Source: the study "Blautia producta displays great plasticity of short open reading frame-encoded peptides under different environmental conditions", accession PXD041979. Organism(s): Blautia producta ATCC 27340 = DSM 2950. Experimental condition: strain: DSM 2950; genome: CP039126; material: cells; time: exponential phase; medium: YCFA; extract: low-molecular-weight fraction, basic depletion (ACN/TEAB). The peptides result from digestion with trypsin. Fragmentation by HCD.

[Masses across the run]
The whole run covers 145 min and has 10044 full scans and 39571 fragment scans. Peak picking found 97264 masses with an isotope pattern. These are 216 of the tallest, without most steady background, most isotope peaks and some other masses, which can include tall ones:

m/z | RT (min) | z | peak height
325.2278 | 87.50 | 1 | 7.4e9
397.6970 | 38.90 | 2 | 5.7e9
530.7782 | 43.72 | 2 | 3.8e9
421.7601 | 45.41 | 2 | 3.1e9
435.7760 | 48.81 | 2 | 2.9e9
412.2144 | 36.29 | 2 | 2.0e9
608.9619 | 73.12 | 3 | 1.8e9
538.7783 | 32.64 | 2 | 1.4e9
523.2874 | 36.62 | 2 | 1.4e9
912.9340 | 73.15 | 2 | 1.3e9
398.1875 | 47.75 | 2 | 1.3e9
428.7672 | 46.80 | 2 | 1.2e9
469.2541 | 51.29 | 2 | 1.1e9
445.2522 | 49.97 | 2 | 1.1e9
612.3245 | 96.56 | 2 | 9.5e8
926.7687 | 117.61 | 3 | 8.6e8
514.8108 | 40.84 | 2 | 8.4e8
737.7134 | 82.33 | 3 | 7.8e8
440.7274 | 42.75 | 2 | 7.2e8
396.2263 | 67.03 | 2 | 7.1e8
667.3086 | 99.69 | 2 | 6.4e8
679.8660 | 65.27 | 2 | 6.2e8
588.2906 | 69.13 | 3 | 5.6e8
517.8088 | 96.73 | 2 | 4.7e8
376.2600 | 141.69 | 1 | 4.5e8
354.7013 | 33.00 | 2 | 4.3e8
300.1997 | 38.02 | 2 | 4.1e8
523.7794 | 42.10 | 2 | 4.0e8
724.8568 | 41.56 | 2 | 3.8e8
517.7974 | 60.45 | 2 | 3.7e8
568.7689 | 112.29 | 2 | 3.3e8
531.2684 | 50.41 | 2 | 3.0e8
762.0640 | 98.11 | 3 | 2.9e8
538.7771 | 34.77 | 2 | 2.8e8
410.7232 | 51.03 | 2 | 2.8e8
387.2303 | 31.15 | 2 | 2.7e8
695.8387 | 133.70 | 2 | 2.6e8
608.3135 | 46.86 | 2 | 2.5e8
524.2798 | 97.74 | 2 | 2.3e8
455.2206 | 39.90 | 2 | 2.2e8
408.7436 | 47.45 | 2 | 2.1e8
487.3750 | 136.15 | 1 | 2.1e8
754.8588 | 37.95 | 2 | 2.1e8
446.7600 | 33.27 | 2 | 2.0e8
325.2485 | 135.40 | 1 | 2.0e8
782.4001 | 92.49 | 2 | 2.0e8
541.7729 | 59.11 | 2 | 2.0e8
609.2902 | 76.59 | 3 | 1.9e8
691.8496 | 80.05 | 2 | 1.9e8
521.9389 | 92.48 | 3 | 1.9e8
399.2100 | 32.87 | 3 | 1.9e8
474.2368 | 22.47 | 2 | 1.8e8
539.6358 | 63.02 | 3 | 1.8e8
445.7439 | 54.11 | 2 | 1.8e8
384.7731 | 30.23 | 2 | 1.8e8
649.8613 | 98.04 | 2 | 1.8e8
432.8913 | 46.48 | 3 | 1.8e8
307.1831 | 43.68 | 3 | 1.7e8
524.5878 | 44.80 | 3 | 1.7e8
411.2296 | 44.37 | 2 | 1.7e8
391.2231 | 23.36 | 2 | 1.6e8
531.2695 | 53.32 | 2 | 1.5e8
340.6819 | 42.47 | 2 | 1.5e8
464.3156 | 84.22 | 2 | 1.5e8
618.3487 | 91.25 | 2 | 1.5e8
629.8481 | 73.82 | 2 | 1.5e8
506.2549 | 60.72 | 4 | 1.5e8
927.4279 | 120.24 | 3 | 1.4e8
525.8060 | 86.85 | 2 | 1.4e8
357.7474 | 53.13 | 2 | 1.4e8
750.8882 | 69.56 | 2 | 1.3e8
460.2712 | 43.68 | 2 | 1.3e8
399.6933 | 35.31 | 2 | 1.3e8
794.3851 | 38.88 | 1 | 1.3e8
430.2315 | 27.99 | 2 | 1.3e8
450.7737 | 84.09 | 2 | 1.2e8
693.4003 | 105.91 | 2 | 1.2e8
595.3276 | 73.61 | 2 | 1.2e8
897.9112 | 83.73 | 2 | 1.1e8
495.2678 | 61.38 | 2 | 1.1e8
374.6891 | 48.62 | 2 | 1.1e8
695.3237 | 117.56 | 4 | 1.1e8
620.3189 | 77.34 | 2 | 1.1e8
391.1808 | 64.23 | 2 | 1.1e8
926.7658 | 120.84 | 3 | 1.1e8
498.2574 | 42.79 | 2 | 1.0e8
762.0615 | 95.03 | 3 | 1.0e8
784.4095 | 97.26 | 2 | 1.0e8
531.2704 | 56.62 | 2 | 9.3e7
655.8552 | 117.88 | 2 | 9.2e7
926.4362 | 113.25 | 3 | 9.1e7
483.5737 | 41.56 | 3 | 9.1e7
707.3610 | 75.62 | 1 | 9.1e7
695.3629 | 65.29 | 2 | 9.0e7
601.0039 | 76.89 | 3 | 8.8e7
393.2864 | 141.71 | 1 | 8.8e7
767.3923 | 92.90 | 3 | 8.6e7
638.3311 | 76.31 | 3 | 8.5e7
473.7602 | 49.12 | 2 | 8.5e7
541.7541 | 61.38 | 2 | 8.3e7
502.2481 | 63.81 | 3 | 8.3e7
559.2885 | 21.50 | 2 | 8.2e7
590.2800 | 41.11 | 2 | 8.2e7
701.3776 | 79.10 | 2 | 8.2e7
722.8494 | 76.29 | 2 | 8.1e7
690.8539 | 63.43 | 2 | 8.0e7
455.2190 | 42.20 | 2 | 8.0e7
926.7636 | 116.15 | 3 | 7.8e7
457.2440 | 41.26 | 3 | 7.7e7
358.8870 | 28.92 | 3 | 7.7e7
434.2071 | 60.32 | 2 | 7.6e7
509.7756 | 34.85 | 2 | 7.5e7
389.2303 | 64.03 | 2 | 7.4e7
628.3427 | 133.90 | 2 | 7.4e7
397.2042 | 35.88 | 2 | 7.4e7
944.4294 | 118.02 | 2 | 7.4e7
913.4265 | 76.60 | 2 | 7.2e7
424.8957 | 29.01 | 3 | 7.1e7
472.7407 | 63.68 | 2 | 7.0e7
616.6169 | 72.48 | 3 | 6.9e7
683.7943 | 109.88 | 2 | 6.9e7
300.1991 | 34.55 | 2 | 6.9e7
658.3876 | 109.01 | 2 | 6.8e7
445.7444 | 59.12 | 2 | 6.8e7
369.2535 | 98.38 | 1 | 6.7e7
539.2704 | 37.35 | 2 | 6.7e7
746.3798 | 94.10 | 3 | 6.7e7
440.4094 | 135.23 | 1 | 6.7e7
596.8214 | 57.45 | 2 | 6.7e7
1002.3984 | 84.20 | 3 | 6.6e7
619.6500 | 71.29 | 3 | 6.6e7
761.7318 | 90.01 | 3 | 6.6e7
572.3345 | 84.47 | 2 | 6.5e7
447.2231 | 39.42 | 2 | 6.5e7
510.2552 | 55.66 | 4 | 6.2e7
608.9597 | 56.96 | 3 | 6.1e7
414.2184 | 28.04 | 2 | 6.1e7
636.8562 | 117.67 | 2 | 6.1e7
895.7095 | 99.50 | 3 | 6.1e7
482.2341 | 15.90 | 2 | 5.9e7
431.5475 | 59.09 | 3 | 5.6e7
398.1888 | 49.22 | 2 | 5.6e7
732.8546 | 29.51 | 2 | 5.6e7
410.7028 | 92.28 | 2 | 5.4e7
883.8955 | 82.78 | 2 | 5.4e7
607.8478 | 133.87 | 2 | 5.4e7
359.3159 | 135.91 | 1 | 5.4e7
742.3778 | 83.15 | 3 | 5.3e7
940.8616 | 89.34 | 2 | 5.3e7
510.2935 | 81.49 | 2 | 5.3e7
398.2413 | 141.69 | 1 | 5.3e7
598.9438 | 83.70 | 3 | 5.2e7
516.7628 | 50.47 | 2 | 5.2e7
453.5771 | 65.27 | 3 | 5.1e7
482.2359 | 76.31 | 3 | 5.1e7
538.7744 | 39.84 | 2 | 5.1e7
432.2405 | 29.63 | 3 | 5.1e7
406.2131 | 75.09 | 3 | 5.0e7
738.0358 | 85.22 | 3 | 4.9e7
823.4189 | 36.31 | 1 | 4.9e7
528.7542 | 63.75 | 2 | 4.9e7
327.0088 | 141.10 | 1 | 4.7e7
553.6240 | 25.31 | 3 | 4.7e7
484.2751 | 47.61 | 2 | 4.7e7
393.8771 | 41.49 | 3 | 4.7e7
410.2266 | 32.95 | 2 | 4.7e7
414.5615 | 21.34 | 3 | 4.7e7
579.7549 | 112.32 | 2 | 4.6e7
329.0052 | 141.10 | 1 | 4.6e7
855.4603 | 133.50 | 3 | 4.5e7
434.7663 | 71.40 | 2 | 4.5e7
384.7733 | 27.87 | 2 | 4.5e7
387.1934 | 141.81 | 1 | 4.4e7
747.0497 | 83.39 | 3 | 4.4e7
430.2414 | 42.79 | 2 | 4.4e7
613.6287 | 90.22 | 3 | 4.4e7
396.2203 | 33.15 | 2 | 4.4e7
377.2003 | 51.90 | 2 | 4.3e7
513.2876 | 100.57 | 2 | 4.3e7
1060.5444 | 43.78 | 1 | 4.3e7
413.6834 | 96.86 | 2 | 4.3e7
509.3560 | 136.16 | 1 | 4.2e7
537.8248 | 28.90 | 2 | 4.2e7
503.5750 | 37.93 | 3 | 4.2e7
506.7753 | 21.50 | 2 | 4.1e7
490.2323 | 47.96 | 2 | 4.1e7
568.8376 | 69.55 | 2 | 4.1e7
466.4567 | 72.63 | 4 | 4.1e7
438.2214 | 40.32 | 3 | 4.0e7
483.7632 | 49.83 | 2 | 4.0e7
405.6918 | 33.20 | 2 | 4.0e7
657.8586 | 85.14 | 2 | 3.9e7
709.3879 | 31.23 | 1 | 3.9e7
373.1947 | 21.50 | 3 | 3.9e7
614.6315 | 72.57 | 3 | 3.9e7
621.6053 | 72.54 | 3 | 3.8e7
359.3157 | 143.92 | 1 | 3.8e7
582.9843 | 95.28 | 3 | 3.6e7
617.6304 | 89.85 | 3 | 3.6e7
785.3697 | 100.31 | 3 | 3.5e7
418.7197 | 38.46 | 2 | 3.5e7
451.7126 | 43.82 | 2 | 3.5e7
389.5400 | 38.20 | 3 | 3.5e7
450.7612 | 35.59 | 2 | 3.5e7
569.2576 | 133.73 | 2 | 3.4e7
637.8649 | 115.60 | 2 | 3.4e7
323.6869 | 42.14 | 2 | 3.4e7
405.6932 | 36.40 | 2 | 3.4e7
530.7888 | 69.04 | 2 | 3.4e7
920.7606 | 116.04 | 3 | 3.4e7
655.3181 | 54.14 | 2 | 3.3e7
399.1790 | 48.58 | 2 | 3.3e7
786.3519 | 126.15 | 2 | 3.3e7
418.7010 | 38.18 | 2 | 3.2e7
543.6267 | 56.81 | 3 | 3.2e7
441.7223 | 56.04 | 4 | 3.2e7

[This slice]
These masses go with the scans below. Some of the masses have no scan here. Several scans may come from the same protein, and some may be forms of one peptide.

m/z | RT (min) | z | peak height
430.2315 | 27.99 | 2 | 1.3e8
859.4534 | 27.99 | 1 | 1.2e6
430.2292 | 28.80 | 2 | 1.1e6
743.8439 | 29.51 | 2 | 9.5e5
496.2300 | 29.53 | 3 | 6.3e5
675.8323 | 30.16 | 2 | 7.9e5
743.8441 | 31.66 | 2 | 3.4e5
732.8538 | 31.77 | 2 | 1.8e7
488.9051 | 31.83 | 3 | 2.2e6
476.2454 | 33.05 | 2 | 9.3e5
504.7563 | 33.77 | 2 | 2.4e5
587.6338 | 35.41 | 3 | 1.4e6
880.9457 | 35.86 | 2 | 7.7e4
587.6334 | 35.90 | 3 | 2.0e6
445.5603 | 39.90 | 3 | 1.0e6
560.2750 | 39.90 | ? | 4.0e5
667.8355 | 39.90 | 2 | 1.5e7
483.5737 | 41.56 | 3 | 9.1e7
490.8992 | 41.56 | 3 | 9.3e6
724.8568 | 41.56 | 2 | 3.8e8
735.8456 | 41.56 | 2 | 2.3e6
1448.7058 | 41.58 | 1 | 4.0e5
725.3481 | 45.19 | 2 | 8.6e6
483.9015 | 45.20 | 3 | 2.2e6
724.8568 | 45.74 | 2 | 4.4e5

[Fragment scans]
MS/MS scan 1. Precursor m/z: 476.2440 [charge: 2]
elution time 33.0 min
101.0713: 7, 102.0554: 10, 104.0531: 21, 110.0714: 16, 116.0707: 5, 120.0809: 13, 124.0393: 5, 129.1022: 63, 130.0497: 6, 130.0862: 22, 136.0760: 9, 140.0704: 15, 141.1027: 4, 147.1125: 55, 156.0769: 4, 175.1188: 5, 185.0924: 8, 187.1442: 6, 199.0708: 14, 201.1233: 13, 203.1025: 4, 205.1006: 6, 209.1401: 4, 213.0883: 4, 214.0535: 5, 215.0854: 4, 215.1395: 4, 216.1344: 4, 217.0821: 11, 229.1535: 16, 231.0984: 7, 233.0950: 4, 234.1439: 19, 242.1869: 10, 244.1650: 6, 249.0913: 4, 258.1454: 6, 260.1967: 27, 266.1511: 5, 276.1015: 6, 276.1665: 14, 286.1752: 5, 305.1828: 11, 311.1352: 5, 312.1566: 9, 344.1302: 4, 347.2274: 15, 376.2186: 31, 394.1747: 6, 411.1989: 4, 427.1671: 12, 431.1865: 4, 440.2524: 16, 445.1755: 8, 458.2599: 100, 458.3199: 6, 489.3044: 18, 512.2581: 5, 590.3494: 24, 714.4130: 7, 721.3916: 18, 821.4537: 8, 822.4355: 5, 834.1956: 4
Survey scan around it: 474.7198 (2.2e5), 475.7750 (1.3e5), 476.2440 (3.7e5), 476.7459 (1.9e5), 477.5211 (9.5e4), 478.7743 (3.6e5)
Sequence: ETMTIAASK (very strong)
From: HU family DNA-binding protein (GXM18_22690, A0ABX6JHC0)
Explained peaks: a1 102.0554, Imm-M 104.0531, y1-18 129.1022, y1-17 130.0862, y1 147.1125, a2 203.1025, b2-18 213.0883, y2-18 216.1344, b2 231.0984, y2 234.1439, internal TIA 286.1752, y3 305.1828, b3-18 344.1302, y4 376.2186, b4-18 445.1755, y5 489.3044, y6 590.3494, y7 721.3916, y8 822.4355

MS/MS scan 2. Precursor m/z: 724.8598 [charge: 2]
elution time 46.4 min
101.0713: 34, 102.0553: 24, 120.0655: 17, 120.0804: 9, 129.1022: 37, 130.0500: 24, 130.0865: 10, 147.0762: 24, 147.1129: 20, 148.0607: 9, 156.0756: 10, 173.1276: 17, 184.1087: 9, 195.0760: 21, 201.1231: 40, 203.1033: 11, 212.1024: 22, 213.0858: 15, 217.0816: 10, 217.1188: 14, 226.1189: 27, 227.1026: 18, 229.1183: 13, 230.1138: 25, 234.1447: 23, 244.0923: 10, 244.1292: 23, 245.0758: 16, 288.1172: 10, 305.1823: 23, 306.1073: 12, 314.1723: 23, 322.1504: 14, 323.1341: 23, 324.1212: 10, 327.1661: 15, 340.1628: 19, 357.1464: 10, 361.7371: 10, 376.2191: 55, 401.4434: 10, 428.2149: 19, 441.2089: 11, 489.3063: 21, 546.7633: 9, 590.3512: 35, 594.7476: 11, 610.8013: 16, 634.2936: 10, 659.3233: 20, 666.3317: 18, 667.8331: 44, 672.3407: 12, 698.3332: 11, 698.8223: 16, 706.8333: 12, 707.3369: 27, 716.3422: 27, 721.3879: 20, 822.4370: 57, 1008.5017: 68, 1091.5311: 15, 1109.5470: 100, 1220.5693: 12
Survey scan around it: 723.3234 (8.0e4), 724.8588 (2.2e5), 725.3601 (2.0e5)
Relative to scan 1, this peptide measures about 497.23 Da heavier. The peaks in common include that scan's y1, y2, y3, y4, y5, y6, y7 and y8.
Sequence: NPQTGETMTIAASK (very strong)
From: HU family DNA-binding protein (GXM18_22690, A0ABX6JHC0)
Explained peaks: Imm-Q 101.0713, Imm-E 102.0553, y1-18 129.1022, y1-17 130.0865, y1 147.1129, a2 184.1087, b2-17 195.0760, b2 212.1024, y2-17 217.1188, internal PQ 226.1189, internal QT 230.1138, y2 234.1447, internal TGE 288.1172, y3 305.1823, b3-18 322.1504, b3-17 323.1341, internal PQT 327.1661, b3 340.1628, y4 376.2191, b4 441.2089, y5 489.3063, y11-17^2 546.7633, y6 590.3512, y12-17^2 610.8013, y13-17^2 659.3233, y13^2 667.8331, parent-17^2 716.3422, y7 721.3879, y8 822.4370, y10 1008.5017, y11-18 1091.5311, y11 1109.5470, y12-17 1220.5693

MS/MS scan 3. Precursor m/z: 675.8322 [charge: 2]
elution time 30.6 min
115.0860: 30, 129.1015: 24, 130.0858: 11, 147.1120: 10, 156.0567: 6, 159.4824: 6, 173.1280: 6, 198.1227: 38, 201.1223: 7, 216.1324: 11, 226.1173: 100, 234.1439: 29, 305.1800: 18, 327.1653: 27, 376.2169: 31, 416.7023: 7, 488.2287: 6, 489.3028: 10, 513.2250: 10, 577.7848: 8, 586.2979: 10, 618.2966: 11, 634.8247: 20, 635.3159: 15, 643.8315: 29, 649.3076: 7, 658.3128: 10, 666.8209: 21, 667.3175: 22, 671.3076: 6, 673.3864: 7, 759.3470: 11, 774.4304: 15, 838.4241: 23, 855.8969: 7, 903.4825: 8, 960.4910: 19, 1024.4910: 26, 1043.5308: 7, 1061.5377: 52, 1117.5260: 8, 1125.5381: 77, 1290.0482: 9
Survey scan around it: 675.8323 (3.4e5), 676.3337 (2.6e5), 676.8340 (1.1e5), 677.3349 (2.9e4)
Compared with scan 2, the neutral mass is about 98.06 Da lighter. Shared peaks include scan 2's y1, y2, y3, y4 and y5.
Sequence: PQTGETM[Oxidation]TIAASK (very strong)
From: HU family DNA-binding protein (GXM18_22690, A0ABX6JHC0)
Explained peaks: y1-18 129.1015, y1-17 130.0858, y1 147.1120, a2 198.1227, y2-18 216.1324, b2 226.1173, y2 234.1439, y3 305.1800, b3 327.1653, y4 376.2169, y5 489.3028, b5 513.2250, y12-18^2 618.2966, parent-64^2 643.8315, parent-18^2 666.8209, parent-17^2 667.3175, y7-64 673.3864, y8-64 774.4304, y8 838.4241, y10-64 960.4910, y10 1024.4910, y11-64 1061.5377, y11 1125.5381

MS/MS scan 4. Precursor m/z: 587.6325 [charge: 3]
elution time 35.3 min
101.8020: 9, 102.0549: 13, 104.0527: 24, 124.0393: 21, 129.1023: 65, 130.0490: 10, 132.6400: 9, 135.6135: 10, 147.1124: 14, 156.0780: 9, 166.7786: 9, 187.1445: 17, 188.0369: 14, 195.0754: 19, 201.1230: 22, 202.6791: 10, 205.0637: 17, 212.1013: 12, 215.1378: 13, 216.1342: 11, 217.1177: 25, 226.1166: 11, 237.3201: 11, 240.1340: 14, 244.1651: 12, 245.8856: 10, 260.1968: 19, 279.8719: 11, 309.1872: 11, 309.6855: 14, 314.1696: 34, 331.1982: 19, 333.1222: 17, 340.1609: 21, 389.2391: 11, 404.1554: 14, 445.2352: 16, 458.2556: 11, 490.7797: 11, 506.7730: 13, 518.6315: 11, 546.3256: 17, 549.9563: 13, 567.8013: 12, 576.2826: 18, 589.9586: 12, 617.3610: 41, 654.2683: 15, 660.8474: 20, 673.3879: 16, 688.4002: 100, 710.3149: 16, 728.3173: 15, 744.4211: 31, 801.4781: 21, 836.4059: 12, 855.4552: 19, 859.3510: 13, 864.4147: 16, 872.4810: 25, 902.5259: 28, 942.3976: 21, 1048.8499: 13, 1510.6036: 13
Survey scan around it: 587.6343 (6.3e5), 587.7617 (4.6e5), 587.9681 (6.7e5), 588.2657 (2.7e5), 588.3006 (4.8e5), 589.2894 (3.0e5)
Relative to scan 2, the neutral mass is about 312.17 Da heavier. Shared peaks include scan 2's b2, b3 and y1. Shifted by that mass: scan 2's y2 to 546.3256 (y5 here), y3 to 617.3610 (y6 here), y4 to 688.4002 (y7 here), y5 to 801.4781 (y8 here), y6 to 902.5259 (y9 here).
Sequence: NPQTGETMTIAASKSPK (very strong)
From: HU family DNA-binding protein (GXM18_22690, A0ABX6JHC0)
Explained peaks: Imm-E 102.0549, Imm-M 104.0527, y1-18 129.1023, y1 147.1124, b2-17 195.0754, b2 212.1013, y2 244.1651, y6^2 309.1872, y3-17 314.1696, y3 331.1982, b3 340.1609, y5 546.3256, y6 617.3610, y13^2 660.8474, y7 688.4002, b7-18 710.3149, b7 728.3173, y8 801.4781, b8 859.3510, y9 902.5259, b9-18 942.3976

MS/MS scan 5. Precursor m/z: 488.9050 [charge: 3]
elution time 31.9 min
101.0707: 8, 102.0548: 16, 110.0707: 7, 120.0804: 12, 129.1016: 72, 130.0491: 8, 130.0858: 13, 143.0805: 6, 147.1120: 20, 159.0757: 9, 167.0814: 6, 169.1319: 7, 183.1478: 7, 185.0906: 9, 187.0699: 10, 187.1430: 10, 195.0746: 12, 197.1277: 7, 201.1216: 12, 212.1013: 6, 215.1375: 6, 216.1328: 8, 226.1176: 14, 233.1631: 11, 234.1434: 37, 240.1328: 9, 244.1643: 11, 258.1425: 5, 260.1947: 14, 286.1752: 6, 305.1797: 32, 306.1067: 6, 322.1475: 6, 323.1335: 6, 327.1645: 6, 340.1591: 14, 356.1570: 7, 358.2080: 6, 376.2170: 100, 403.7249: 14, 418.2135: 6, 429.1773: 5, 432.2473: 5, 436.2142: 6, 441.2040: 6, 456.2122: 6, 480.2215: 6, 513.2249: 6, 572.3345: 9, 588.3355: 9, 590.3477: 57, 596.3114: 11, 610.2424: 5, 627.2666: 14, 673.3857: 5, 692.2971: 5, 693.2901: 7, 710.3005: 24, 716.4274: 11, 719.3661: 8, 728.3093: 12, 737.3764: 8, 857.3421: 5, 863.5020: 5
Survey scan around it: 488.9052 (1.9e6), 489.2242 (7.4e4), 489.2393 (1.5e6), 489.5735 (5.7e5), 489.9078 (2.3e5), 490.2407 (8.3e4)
Against scan 2, this peptide measures about 15.99 Da heavier. The peaks in common include scan 2's b2, b3, b4, y1, y2, y3, y4 and y6. Moved by the same mass: that scan's y7 to 737.3764.
Sequence: NPQTGETM[Oxidation]TIAASK (very strong)
From: HU family DNA-binding protein (GXM18_22690, A0ABX6JHC0)
Explained peaks: Imm-Q 101.0707, Imm-E 102.0548, y1-18 129.1016, y1-17 130.0858, internal AA 143.0805, y1 147.1120, internal TG 159.0757, internal GE 187.0699, internal TI-28 187.1430, b2-17 195.0746, internal TI-18 197.1277, b2 212.1013, internal TI 215.1375, y2-18 216.1328, internal PQ 226.1176, y2 234.1434, internal TIA 286.1752, y3 305.1797, b3-18 322.1475, b3-17 323.1335, internal PQT 327.1645, b3 340.1591, y4-18 358.2080, y4 376.2170, b4 441.2040, b5-18 480.2215, internal PQTGE 513.2249, y6-18 572.3345, y6 590.3477, b6-17 610.2424, b6 627.2666, y7-64 673.3857, b7-18 710.3005, y7-18 719.3661, b7 728.3093, y7 737.3764, b8-18 857.3421

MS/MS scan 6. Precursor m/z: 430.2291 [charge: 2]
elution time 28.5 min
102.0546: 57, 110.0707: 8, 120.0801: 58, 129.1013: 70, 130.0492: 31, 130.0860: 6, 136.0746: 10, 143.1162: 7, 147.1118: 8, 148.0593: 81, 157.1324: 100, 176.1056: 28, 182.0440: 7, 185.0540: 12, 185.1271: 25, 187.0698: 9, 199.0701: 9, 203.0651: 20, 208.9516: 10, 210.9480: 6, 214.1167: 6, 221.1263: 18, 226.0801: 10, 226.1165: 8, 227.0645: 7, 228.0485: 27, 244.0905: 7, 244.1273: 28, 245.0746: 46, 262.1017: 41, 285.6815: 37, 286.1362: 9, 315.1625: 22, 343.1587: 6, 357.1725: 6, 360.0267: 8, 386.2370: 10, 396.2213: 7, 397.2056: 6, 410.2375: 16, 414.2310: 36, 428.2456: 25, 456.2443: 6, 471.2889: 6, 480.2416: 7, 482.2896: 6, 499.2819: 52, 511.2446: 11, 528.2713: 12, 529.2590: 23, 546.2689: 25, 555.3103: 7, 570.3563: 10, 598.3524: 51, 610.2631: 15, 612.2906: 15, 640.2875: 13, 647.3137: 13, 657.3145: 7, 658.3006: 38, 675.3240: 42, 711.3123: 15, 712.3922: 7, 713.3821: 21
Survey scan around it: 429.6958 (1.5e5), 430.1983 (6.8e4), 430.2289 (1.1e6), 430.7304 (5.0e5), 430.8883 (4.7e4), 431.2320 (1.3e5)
Sequence: ALKDAVNE (very strong)
From: HU family DNA-binding protein (GXM18_22690, A0ABX6JHC0)
Explained peaks: Imm-E 102.0546, y1-18 130.0492, y1 148.0593, a2 157.1324, b2 185.1271, internal DA 187.0698, internal VN 214.1167, y2-18 244.0905, internal KD 244.1273, y2-17 245.0746, y2 262.1017, internal DAV 286.1362, internal KDA 315.1625, y3-18 343.1587, b4-18 410.2375, internal KDAV 414.2310, b4 428.2456, a5 471.2889, b5 499.2819, a6 570.3563, b6 598.3524, y6-18 657.3145, y6-17 658.3006, y6 675.3240, b7 712.3922

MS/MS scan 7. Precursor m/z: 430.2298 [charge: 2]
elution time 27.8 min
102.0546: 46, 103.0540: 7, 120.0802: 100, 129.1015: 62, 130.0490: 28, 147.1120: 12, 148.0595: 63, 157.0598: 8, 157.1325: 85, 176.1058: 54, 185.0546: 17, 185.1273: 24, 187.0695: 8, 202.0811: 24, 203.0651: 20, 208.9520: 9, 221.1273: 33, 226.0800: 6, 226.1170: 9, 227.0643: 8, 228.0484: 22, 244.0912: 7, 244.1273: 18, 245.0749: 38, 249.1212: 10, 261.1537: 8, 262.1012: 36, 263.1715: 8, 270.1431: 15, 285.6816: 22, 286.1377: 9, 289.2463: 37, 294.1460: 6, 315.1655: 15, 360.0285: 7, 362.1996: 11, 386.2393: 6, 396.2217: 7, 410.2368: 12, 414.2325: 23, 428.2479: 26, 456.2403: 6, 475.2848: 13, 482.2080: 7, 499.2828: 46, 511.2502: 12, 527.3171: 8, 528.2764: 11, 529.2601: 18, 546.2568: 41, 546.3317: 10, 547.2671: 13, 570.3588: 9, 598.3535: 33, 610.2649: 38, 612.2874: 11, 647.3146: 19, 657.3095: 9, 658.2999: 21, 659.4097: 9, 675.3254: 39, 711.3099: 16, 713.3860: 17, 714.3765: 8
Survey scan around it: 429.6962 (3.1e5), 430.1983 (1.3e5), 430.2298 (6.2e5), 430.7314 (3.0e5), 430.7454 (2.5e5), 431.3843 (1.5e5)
Same precursor as scan 6. Shared peaks include that scan's b2, b4, b5, b6, y1, y2 and y6.
Sequence: ALKDAVNE (very strong)
From: HU family DNA-binding protein (GXM18_22690, A0ABX6JHC0)
Explained peaks: Imm-E 102.0546, y1-18 130.0490, y1 148.0595, a2 157.1325, b2 185.1273, y2-18 244.0912, y2-17 245.0749, y2 262.1012, internal DAV 286.1377, internal KDA 315.1655, b4-18 410.2368, internal KDAV 414.2325, b4 428.2479, b5 499.2828, a6 570.3588, b6 598.3535, y6-18 657.3095, y6-17 658.2999, y6 675.3254

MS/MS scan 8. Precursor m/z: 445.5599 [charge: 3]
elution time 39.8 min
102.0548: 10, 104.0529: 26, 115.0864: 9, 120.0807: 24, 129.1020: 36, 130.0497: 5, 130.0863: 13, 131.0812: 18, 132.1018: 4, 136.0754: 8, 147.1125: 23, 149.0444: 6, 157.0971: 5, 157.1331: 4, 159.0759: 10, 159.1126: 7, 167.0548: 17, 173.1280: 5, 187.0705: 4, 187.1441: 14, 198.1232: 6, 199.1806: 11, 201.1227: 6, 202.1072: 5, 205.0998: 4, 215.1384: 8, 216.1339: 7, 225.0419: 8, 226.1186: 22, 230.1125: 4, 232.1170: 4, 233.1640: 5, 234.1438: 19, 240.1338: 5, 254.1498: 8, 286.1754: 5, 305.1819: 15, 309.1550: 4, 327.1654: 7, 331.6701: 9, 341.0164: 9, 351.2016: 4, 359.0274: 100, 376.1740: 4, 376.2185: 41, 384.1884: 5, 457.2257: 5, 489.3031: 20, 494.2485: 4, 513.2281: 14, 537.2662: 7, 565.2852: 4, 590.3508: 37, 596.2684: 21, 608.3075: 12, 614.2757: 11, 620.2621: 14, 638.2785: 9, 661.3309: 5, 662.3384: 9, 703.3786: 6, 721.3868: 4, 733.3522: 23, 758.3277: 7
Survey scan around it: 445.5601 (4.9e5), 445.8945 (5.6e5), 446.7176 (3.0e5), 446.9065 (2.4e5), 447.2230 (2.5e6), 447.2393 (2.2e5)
Compared with scan 3, the neutral mass is about 15.99 Da lighter. Recurring here: scan 3's b2, b3, b5, y1, y2, y3, y4 and y5.
Sequence: PQTGETMTIAASK (very strong)
From: HU family DNA-binding protein (GXM18_22690, A0ABX6JHC0)
Explained peaks: Imm-E 102.0548, Imm-M 104.0529, y1-18 129.1020, y1-17 130.0863, y1 147.1125, a2 198.1232, y2-18 216.1339, b2 226.1186, internal AAS 230.1125, y2 234.1438, internal TIA 286.1754, y3 305.1819, b3-18 309.1550, b3 327.1654, y4 376.2185, b4 384.1884, y5 489.3031, b5 513.2281, y6 590.3508, b6-18 596.2684, b6 614.2757, y7-18 703.3786, y7 721.3868

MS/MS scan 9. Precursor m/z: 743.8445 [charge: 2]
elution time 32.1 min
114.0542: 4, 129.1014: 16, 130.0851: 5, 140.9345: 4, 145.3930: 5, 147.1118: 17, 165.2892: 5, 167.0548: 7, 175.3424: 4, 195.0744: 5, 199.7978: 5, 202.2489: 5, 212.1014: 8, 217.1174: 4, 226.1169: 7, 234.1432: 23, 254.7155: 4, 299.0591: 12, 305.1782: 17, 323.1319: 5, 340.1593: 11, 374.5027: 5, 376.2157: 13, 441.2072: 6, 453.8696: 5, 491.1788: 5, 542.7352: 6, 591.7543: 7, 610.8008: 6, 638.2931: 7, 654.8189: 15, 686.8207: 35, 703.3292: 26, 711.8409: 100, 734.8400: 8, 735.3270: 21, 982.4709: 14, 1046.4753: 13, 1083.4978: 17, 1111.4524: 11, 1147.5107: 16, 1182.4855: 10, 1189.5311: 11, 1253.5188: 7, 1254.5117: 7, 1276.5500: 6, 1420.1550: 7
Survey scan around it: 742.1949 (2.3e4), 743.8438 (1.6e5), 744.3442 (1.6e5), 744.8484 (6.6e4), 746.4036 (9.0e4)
Compared with scan 5, the neutral mass is about 21.98 Da heavier. The peaks in common include scan 5's b2, b3, b4, y1, y2, y3 and y4.
Sequence: NPQTGETM[Oxidation]TIAASK plus a sodium ion in place of a proton (+21.982 Da), site not determined (strong)
From: HU family DNA-binding protein (GXM18_22690, A0ABX6JHC0)
Explained peaks: y1-18 129.1014, y1-17 130.0851, y1 147.1118, b2-17 195.0744, b2 212.1014, y2-17 217.1174, internal PQ 226.1169, y2 234.1432, y3 305.1782, b3-17 323.1319, b3 340.1593, y4 376.2157, b4 441.2072, y12^2 638.2931, y13-64^2 654.8189, y13^2 686.8207, parent-64^2 711.8409, parent-18^2 734.8400, parent-17^2 735.3270, y10-64 982.4709, y10 1046.4753, b10 1111.4524, y11 1147.5107, b11 1182.4855, b12-64 1189.5311, b12 1253.5188, b12 isotope 1254.5117

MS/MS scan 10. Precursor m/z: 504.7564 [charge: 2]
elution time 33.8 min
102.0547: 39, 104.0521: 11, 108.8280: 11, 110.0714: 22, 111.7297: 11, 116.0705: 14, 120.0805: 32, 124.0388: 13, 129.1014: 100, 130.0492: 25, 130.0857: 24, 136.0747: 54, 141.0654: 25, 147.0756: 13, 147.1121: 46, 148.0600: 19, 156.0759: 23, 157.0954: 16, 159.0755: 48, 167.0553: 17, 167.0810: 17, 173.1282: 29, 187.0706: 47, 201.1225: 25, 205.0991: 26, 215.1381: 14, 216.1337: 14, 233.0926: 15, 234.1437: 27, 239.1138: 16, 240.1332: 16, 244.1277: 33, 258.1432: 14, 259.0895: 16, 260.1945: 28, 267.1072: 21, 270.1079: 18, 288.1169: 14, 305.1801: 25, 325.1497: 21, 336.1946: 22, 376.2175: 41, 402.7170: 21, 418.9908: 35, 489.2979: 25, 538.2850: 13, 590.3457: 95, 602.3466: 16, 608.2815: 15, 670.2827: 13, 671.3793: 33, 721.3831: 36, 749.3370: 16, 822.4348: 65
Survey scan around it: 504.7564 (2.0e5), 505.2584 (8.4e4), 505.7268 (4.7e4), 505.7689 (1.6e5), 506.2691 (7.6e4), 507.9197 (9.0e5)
Against scan 1, the neutral mass is about 57.02 Da heavier. Shared peaks include scan 1's y1, y2, y3, y4, y5, y6, y7 and y8. Shifted by that mass: scan 1's b2 to 288.1169 (b3 here).
Sequence: GETMTIAASK (very strong)
From: HU family DNA-binding protein (GXM18_22690, A0ABX6JHC0)
Explained peaks: Imm-E 102.0547, Imm-M 104.0521, y1-18 129.1014, y1-17 130.0857, y1 147.1121, a2 159.0755, b2 187.0706, y2-18 216.1337, y2 234.1437, b3-18 270.1079, b3 288.1169, y3 305.1801, y4 376.2175, y8-18^2 402.7170, y5 489.2979, y6 590.3457, y7 721.3831, y8 822.4348

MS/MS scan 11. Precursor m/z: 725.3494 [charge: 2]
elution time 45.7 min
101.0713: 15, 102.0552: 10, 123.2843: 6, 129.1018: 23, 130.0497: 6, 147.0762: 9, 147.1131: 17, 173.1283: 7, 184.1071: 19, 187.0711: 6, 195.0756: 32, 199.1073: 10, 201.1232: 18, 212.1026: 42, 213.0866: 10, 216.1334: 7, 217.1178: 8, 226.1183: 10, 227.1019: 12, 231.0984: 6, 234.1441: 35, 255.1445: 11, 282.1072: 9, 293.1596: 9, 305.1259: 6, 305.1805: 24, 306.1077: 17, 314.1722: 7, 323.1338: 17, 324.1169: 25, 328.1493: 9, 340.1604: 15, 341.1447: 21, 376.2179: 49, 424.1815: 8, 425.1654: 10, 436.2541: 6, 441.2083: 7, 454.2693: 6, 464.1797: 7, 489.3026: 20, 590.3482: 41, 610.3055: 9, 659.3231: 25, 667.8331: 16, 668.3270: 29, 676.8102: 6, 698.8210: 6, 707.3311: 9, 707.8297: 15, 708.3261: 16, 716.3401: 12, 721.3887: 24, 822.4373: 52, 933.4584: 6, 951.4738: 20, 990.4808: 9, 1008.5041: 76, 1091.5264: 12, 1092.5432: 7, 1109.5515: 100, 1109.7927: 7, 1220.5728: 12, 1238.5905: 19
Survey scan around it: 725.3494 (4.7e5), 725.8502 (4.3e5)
Compared with scan 2, this peptide measures about 0.98 Da heavier. The peaks in common include that scan's y3, y4, y5, y6, y7, y8, y10 and y11. Moved by the same mass, divided by the ion's charge: that scan's b3 to 341.1447, y13^2 to 668.3270.
Sequence: NPQ[Deamidated]TGETMTIAASK (very strong)
From: HU family DNA-binding protein (GXM18_22690, A0ABX6JHC0)
Explained peaks: Imm-E 102.0552, y1-18 129.1018, y1 147.1131, a2 184.1071, internal GE 187.0711, b2-17 195.0756, internal PQ[Deamidated]-28 199.1073, b2 212.1026, internal Q[Deamidated]T-18 213.0866, y2-18 216.1334, y2-17 217.1178, internal PQ[Deamidated] 227.1019, internal Q[Deamidated]T 231.0984, y2 234.1441, y3 305.1805, b3-18 323.1338, b3-17 324.1169, internal PQ[Deamidated]T 328.1493, b3 341.1447, y4 376.2179, b4-18 424.1815, b4-17 425.1654, y5 489.3026, y6 590.3482, y13-18^2 659.3231, y13^2 668.3270, parent-18^2 716.3401, y7 721.3887, y8 822.4373, y9 951.4738, y10-18 990.4808, y10 1008.5041, y11 1109.5515, y12-18 1220.5728, y12 1238.5905

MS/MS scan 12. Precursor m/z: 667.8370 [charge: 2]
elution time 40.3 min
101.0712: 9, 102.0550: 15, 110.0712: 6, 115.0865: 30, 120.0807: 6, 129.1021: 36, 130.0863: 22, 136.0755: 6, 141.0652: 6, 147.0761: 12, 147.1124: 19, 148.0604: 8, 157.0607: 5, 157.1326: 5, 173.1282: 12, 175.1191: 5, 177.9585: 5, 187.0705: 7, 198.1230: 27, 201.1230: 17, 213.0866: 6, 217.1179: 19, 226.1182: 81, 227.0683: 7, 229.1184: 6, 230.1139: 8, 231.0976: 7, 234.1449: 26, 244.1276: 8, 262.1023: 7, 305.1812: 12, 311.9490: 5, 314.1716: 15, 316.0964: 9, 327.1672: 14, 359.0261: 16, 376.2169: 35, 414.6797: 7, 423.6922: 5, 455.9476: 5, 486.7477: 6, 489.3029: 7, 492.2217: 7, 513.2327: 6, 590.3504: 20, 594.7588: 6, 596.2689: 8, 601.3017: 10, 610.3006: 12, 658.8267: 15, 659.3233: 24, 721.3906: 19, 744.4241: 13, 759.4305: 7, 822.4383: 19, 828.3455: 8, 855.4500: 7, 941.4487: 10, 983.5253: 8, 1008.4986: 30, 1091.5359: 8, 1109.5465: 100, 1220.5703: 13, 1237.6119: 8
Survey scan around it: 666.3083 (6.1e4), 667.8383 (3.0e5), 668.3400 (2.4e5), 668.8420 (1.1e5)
The same neutral mass as scan 8, at another charge and at about the same time. The peaks in common include scan 8's b5, y1, y2, y3, y4, y5, y6 and y7.
Sequence: PQTGETMTIAASK (very strong)
From: HU family DNA-binding protein (GXM18_22690, A0ABX6JHC0)
Explained peaks: Imm-Q 101.0712, Imm-E 102.0550, y1-18 129.1021, y1-17 130.0863, y1 147.1124, internal GE 187.0705, a2 198.1230, internal ET-18 213.0866, y2-17 217.1179, b2 226.1182, internal QT 230.1139, internal ET 231.0976, y2 234.1449, y3 305.1812, b3 327.1672, y4 376.2169, y5 489.3029, b5 513.2327, y6 590.3504, b6-18 596.2689, y12-18^2 610.3006, parent-18^2 658.8267, parent-17^2 659.3233, y7 721.3906, y8 822.4383, b8-18 828.3455, b9-18 941.4487, y10 1008.4986, y11-18 1091.5359, y11 1109.5465, y12-17 1220.5703, y12 1237.6119

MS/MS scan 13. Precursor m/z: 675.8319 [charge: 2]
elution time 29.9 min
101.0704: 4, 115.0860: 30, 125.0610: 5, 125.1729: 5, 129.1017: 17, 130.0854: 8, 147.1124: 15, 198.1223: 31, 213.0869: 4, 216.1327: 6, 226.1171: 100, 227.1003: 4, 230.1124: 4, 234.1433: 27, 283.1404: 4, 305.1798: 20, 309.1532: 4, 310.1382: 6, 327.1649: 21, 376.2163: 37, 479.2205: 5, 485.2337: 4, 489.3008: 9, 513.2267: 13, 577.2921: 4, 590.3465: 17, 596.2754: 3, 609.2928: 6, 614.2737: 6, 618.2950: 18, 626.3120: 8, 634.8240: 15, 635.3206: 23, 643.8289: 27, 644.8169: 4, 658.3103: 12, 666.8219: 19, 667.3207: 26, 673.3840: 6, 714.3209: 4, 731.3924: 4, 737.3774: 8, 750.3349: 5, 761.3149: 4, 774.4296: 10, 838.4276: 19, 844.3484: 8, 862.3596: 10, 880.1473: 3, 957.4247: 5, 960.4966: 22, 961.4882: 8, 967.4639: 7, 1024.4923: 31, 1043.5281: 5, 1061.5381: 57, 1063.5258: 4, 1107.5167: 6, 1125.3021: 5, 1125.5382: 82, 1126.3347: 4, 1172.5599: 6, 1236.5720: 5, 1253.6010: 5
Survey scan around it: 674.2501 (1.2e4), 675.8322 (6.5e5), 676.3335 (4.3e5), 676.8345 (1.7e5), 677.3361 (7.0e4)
The same precursor as scan 3. Shared peaks include scan 3's y1, y2, y3, y4, y5, y8, y10 and y11.
Sequence: PQTGETM[Oxidation]TIAASK (very strong)
From: HU family DNA-binding protein (GXM18_22690, A0ABX6JHC0)
Explained peaks: Imm-Q 101.0704, y1-18 129.1017, y1-17 130.0854, y1 147.1124, a2 198.1223, y2-18 216.1327, b2 226.1171, internal QT 230.1124, y2 234.1433, y3 305.1798, b3-18 309.1532, b3-17 310.1382, b3 327.1649, y4 376.2163, a5 485.2337, y5 489.3008, b5 513.2267, y6 590.3465, b6 614.2737, y12-18^2 618.2950, parent-64^2 643.8289, parent-18^2 666.8219, parent-17^2 667.3207, y7-64 673.3840, y7 737.3774, b7 761.3149, y8-64 774.4296, y8 838.4276, b8-18 844.3484, b8 862.3596, b9-18 957.4247, y10-64 960.4966, y9 967.4639, y10 1024.4923, y11-64 1061.5381, y11 1125.5382, y12-17 1236.5720, y12 1253.6010

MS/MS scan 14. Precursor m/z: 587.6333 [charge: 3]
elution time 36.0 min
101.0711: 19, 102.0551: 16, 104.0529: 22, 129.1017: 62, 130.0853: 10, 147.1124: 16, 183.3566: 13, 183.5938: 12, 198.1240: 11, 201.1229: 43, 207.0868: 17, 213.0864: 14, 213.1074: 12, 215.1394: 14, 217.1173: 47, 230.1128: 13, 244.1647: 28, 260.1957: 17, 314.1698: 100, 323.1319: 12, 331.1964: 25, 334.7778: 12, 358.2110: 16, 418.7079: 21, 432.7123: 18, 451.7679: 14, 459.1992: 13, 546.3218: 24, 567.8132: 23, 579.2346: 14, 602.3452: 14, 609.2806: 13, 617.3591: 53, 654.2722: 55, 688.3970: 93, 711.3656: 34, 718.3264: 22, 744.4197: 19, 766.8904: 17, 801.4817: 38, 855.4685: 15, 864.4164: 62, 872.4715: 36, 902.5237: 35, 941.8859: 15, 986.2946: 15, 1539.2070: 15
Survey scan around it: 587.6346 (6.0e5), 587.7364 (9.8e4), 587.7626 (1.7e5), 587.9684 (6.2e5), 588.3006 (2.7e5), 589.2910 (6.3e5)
Same precursor as scan 4. Recurring here: that scan's y1, y2, y3, y5, y6, y7, y8 and y9.
Sequence: NPQTGETMTIAASKSPK (very strong)
From: HU family DNA-binding protein (GXM18_22690, A0ABX6JHC0)
Explained peaks: Imm-Q 101.0711, Imm-E 102.0551, Imm-M 104.0529, y1-18 129.1017, y1-17 130.0853, y1 147.1124, internal TI 215.1394, internal QT 230.1128, y2 244.1647, y3-17 314.1698, b3-17 323.1319, y3 331.1964, y9^2 451.7679, y5 546.3218, y11^2 567.8132, y6 617.3591, y7 688.3970, y14^2 711.3656, y8 801.4817, y9 902.5237

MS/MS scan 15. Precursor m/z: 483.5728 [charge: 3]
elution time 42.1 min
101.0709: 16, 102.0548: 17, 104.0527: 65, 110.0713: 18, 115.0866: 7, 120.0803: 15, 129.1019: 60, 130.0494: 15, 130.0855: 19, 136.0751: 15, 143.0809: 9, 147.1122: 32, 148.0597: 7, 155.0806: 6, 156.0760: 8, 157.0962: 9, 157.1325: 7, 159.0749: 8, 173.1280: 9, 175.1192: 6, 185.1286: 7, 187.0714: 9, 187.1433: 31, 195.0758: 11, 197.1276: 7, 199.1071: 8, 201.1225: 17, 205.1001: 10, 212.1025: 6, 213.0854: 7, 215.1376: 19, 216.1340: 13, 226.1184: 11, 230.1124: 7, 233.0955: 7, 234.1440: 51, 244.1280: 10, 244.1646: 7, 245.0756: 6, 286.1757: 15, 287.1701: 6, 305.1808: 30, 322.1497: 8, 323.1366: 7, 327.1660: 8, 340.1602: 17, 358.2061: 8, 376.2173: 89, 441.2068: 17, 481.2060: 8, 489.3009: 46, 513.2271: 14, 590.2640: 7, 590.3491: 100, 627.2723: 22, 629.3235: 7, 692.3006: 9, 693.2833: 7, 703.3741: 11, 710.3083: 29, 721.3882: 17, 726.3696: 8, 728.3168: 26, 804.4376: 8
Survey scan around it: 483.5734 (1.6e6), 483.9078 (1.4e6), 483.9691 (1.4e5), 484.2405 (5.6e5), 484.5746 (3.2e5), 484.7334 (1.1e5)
The same neutral mass as scan 2, in a different charge state, but 4 min earlier. The peaks in common include scan 2's b4, y1, y2, y3, y4, y5, y6 and y7.
Sequence: NPQTGETMTIAASK (very strong)
From: HU family DNA-binding protein (GXM18_22690, A0ABX6JHC0)
Explained peaks: Imm-Q 101.0709, Imm-E 102.0548, Imm-M 104.0527, internal AA-28 115.0866, y1-18 129.1019, y1-17 130.0855, internal AA 143.0809, y1 147.1122, internal IA-28 157.1325, internal TG 159.0749, internal IA 185.1286, internal GE 187.0714, internal TI-28 187.1433, b2-17 195.0758, internal TI-18 197.1276, internal TM-28 205.1001, b2 212.1025, internal TI 215.1376, y2-18 216.1340, internal PQ 226.1184, internal QT 230.1124, internal TM 233.0955, y2 234.1440, internal TIA 286.1757, y3-18 287.1701, y3 305.1808, b3-18 322.1497, b3-17 323.1366, internal PQT 327.1660, b3 340.1602, y4-18 358.2061, y4 376.2173, b4 441.2068, b5-17 481.2060, y5 489.3009, internal PQTGE 513.2271, y6 590.3491, b6 627.2723, y7-18 703.3741, b7-18 710.3083, y7 721.3882, b7 728.3168

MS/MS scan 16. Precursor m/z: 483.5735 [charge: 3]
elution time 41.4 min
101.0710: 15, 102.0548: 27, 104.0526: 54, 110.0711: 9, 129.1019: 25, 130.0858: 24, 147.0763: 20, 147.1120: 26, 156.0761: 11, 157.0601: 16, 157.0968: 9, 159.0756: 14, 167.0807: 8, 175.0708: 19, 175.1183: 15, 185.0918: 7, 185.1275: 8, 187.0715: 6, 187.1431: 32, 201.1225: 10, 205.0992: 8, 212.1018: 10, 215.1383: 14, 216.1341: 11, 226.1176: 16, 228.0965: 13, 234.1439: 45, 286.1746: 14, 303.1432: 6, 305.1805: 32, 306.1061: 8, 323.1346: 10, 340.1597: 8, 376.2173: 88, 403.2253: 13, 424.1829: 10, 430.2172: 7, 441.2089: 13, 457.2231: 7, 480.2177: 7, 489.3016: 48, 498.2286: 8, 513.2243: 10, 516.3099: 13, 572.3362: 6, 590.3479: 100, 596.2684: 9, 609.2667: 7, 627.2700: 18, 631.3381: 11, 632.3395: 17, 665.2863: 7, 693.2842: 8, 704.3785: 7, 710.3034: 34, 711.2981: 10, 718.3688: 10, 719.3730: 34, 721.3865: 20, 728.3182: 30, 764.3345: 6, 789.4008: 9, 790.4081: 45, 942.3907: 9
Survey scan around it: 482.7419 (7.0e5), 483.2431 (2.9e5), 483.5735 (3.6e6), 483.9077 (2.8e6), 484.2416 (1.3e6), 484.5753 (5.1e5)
The same precursor as scan 15. Shared peaks include that scan's b7, y1, y2, y3, y4, y5, y6 and y7.
Sequence: NPQTGETMTIAASK (strong)
From: HU family DNA-binding protein (GXM18_22690, A0ABX6JHC0)
Explained peaks: Imm-Q 101.0710, Imm-E 102.0548, Imm-M 104.0526, y1-18 129.1019, y1-17 130.0858, y1 147.1120, internal TG 159.0756, internal IA 185.1275, internal GE 187.0715, internal TI-28 187.1431, b2 212.1018, internal TI 215.1383, y2-18 216.1341, internal PQ 226.1176, y2 234.1439, internal TIA 286.1746, y3 305.1805, b3-17 323.1346, b3 340.1597, y4 376.2173, b4-17 424.1829, b4 441.2089, b5-18 480.2177, y5 489.3016, b5 498.2286, internal PQTGE 513.2243, y6-18 572.3362, y6 590.3479, b6 627.2700, b7-18 710.3034, b7-17 711.2981, y7 721.3865, b7 728.3182, b9-18 942.3907

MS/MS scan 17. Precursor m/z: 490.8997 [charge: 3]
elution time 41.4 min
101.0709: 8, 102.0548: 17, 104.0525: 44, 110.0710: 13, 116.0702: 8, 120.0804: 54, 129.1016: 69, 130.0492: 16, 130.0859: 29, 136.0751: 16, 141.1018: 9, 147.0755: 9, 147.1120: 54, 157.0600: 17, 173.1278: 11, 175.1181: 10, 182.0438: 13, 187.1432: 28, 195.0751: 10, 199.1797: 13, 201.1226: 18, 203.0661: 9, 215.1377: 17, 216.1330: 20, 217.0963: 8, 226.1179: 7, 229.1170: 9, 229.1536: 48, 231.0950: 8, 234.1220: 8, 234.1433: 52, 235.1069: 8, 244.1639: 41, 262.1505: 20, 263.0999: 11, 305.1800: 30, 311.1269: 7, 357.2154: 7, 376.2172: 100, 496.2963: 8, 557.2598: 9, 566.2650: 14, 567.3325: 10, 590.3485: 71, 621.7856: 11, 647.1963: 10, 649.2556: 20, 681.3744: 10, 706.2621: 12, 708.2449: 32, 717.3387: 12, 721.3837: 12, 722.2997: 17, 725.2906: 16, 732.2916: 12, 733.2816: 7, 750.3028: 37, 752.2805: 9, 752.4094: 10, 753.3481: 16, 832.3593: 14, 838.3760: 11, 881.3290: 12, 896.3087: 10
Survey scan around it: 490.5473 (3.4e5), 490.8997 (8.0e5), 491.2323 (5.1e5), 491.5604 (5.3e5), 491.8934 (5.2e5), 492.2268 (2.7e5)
Against scan 9, the neutral mass is about 16.00 Da lighter. Shared peaks include scan 9's y1, y2, y3 and y4.
Sequence: NPQTGETMTIAASK and a sodium ion in place of a proton (+21.982 Da), position not fixed by the fragments (strong)
From: HU family DNA-binding protein (GXM18_22690, A0ABX6JHC0)
Explained peaks: Imm-Q 101.0709, Imm-M 104.0525, y1-18 129.1016, y1-17 130.0859, y1 147.1120, internal TI-28 187.1432, b2-17 195.0751, internal TI 215.1377, y2-18 216.1330, internal PQ 226.1179, y2 234.1433, y3 305.1800, y4 376.2172, y11-18^2 557.2598, y11^2 566.2650, y6 590.3485, y12-17^2 621.7856, b6 649.2556, y7 721.3837, a7 722.2997, b7-18 732.2916, b7-17 733.2816, b7 750.3028, b8 881.3290

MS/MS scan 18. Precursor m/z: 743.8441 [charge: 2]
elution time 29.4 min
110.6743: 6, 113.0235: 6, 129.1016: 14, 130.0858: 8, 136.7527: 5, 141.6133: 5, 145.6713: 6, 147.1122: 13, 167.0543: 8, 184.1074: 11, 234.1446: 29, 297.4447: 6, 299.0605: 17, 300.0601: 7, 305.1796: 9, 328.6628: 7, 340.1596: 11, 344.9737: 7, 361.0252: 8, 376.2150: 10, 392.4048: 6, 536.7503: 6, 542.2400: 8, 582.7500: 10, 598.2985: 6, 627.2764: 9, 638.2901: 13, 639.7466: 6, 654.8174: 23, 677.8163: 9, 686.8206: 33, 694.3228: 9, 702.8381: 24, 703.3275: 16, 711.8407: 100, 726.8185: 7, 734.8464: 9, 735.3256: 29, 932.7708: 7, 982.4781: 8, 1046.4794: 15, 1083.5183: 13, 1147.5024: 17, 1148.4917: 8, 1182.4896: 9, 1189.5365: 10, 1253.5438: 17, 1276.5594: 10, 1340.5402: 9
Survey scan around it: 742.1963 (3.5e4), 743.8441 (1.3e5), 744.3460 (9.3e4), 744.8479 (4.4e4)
Same precursor as scan 9, but 3 min earlier. The peaks in common include scan 9's b12, y1, y2, y3, y4, y10, y12^2 and y13^2.
Sequence: NPQTGETM[Oxidation]TIAASK with a sodium ion in place of a proton (+21.982 Da) (unlocalised) (strong)
From: HU family DNA-binding protein (GXM18_22690, A0ABX6JHC0)
Explained peaks: y1-18 129.1016, y1-17 130.0858, y1 147.1122, a2 184.1074, y2 234.1446, y3 305.1796, b3 340.1596, y4 376.2150, y12^2 638.2901, y13-64^2 654.8174, y13-18^2 677.8163, y13^2 686.8206, parent-64^2 711.8407, parent-18^2 734.8464, parent-17^2 735.3256, y10-64 982.4781, y10 1046.4794, y11-64 1083.5183, b11 1182.4896, b12-64 1189.5365, b12 1253.5438

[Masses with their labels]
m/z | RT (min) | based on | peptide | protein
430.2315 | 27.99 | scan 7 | ALKDAVNE | HU family DNA-binding protein (A0ABX6JHC0)
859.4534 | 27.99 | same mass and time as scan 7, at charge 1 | ALKDAVNE | HU family DNA-binding protein (A0ABX6JHC0)
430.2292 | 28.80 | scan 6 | ALKDAVNE | HU family DNA-binding protein (A0ABX6JHC0)
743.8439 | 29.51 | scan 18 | NPQTGETM[Oxidation]TIAASK, carrying a sodium ion in place of a proton (+21.982 Da) at an undetermined site | HU family DNA-binding protein (A0ABX6JHC0)
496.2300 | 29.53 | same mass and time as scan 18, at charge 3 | NPQTGETM[Oxidation]TIAASK and a sodium ion in place of a proton (+21.982 Da), position not fixed by the fragments | HU family DNA-binding protein (A0ABX6JHC0)
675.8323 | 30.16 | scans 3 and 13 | PQTGETM[Oxidation]TIAASK | HU family DNA-binding protein (A0ABX6JHC0)
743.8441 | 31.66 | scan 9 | NPQTGETM[Oxidation]TIAASK plus a sodium ion in place of a proton (+21.982 Da), site not determined | HU family DNA-binding protein (A0ABX6JHC0)
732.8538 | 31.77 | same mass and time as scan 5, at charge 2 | NPQTGETM[Oxidation]TIAASK | HU family DNA-binding protein (A0ABX6JHC0)
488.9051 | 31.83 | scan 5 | NPQTGETM[Oxidation]TIAASK | HU family DNA-binding protein (A0ABX6JHC0)
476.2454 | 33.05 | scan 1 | ETMTIAASK | HU family DNA-binding protein (A0ABX6JHC0)
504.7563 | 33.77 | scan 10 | GETMTIAASK | HU family DNA-binding protein (A0ABX6JHC0)
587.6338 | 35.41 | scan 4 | NPQTGETMTIAASKSPK | HU family DNA-binding protein (A0ABX6JHC0)
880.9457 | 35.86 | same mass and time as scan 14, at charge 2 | NPQTGETMTIAASKSPK | HU family DNA-binding protein (A0ABX6JHC0)
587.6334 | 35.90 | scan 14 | NPQTGETMTIAASKSPK | HU family DNA-binding protein (A0ABX6JHC0)
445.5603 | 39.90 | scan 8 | PQTGETMTIAASK | HU family DNA-binding protein (A0ABX6JHC0)
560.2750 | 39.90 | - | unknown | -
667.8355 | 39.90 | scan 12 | PQTGETMTIAASK | HU family DNA-binding protein (A0ABX6JHC0)
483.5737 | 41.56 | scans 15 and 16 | NPQTGETMTIAASK | HU family DNA-binding protein (A0ABX6JHC0)
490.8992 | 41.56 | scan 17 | NPQTGETMTIAASK with a sodium ion in place of a proton (+21.982 Da); the site is not settled | HU family DNA-binding protein (A0ABX6JHC0)
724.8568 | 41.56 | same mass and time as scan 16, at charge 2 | NPQTGETMTIAASK | HU family DNA-binding protein (A0ABX6JHC0)
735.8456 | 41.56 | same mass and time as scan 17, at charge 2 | NPQTGETMTIAASK with a sodium ion in place of a proton (+21.982 Da) (unlocalised) | HU family DNA-binding protein (A0ABX6JHC0)
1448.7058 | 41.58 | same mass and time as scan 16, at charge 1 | NPQTGETMTIAASK | HU family DNA-binding protein (A0ABX6JHC0)
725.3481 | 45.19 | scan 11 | NPQ[Deamidated]TGETMTIAASK | HU family DNA-binding protein (A0ABX6JHC0)
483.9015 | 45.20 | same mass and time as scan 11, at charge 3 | NPQ[Deamidated]TGETMTIAASK | HU family DNA-binding protein (A0ABX6JHC0)
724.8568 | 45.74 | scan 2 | NPQTGETMTIAASK | HU family DNA-binding protein (A0ABX6JHC0)

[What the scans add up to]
- Scans 1, 2, 3, 4, 5, 6, 7, 8, 9, 10, 11, 12, 13, 14, 15, 16, 17 and 18: 6 peptides of HU family DNA-binding protein (GXM18_22690, A0ABX6JHC0). These scans cover residues 62-78 and 84-91 of its 91 residues.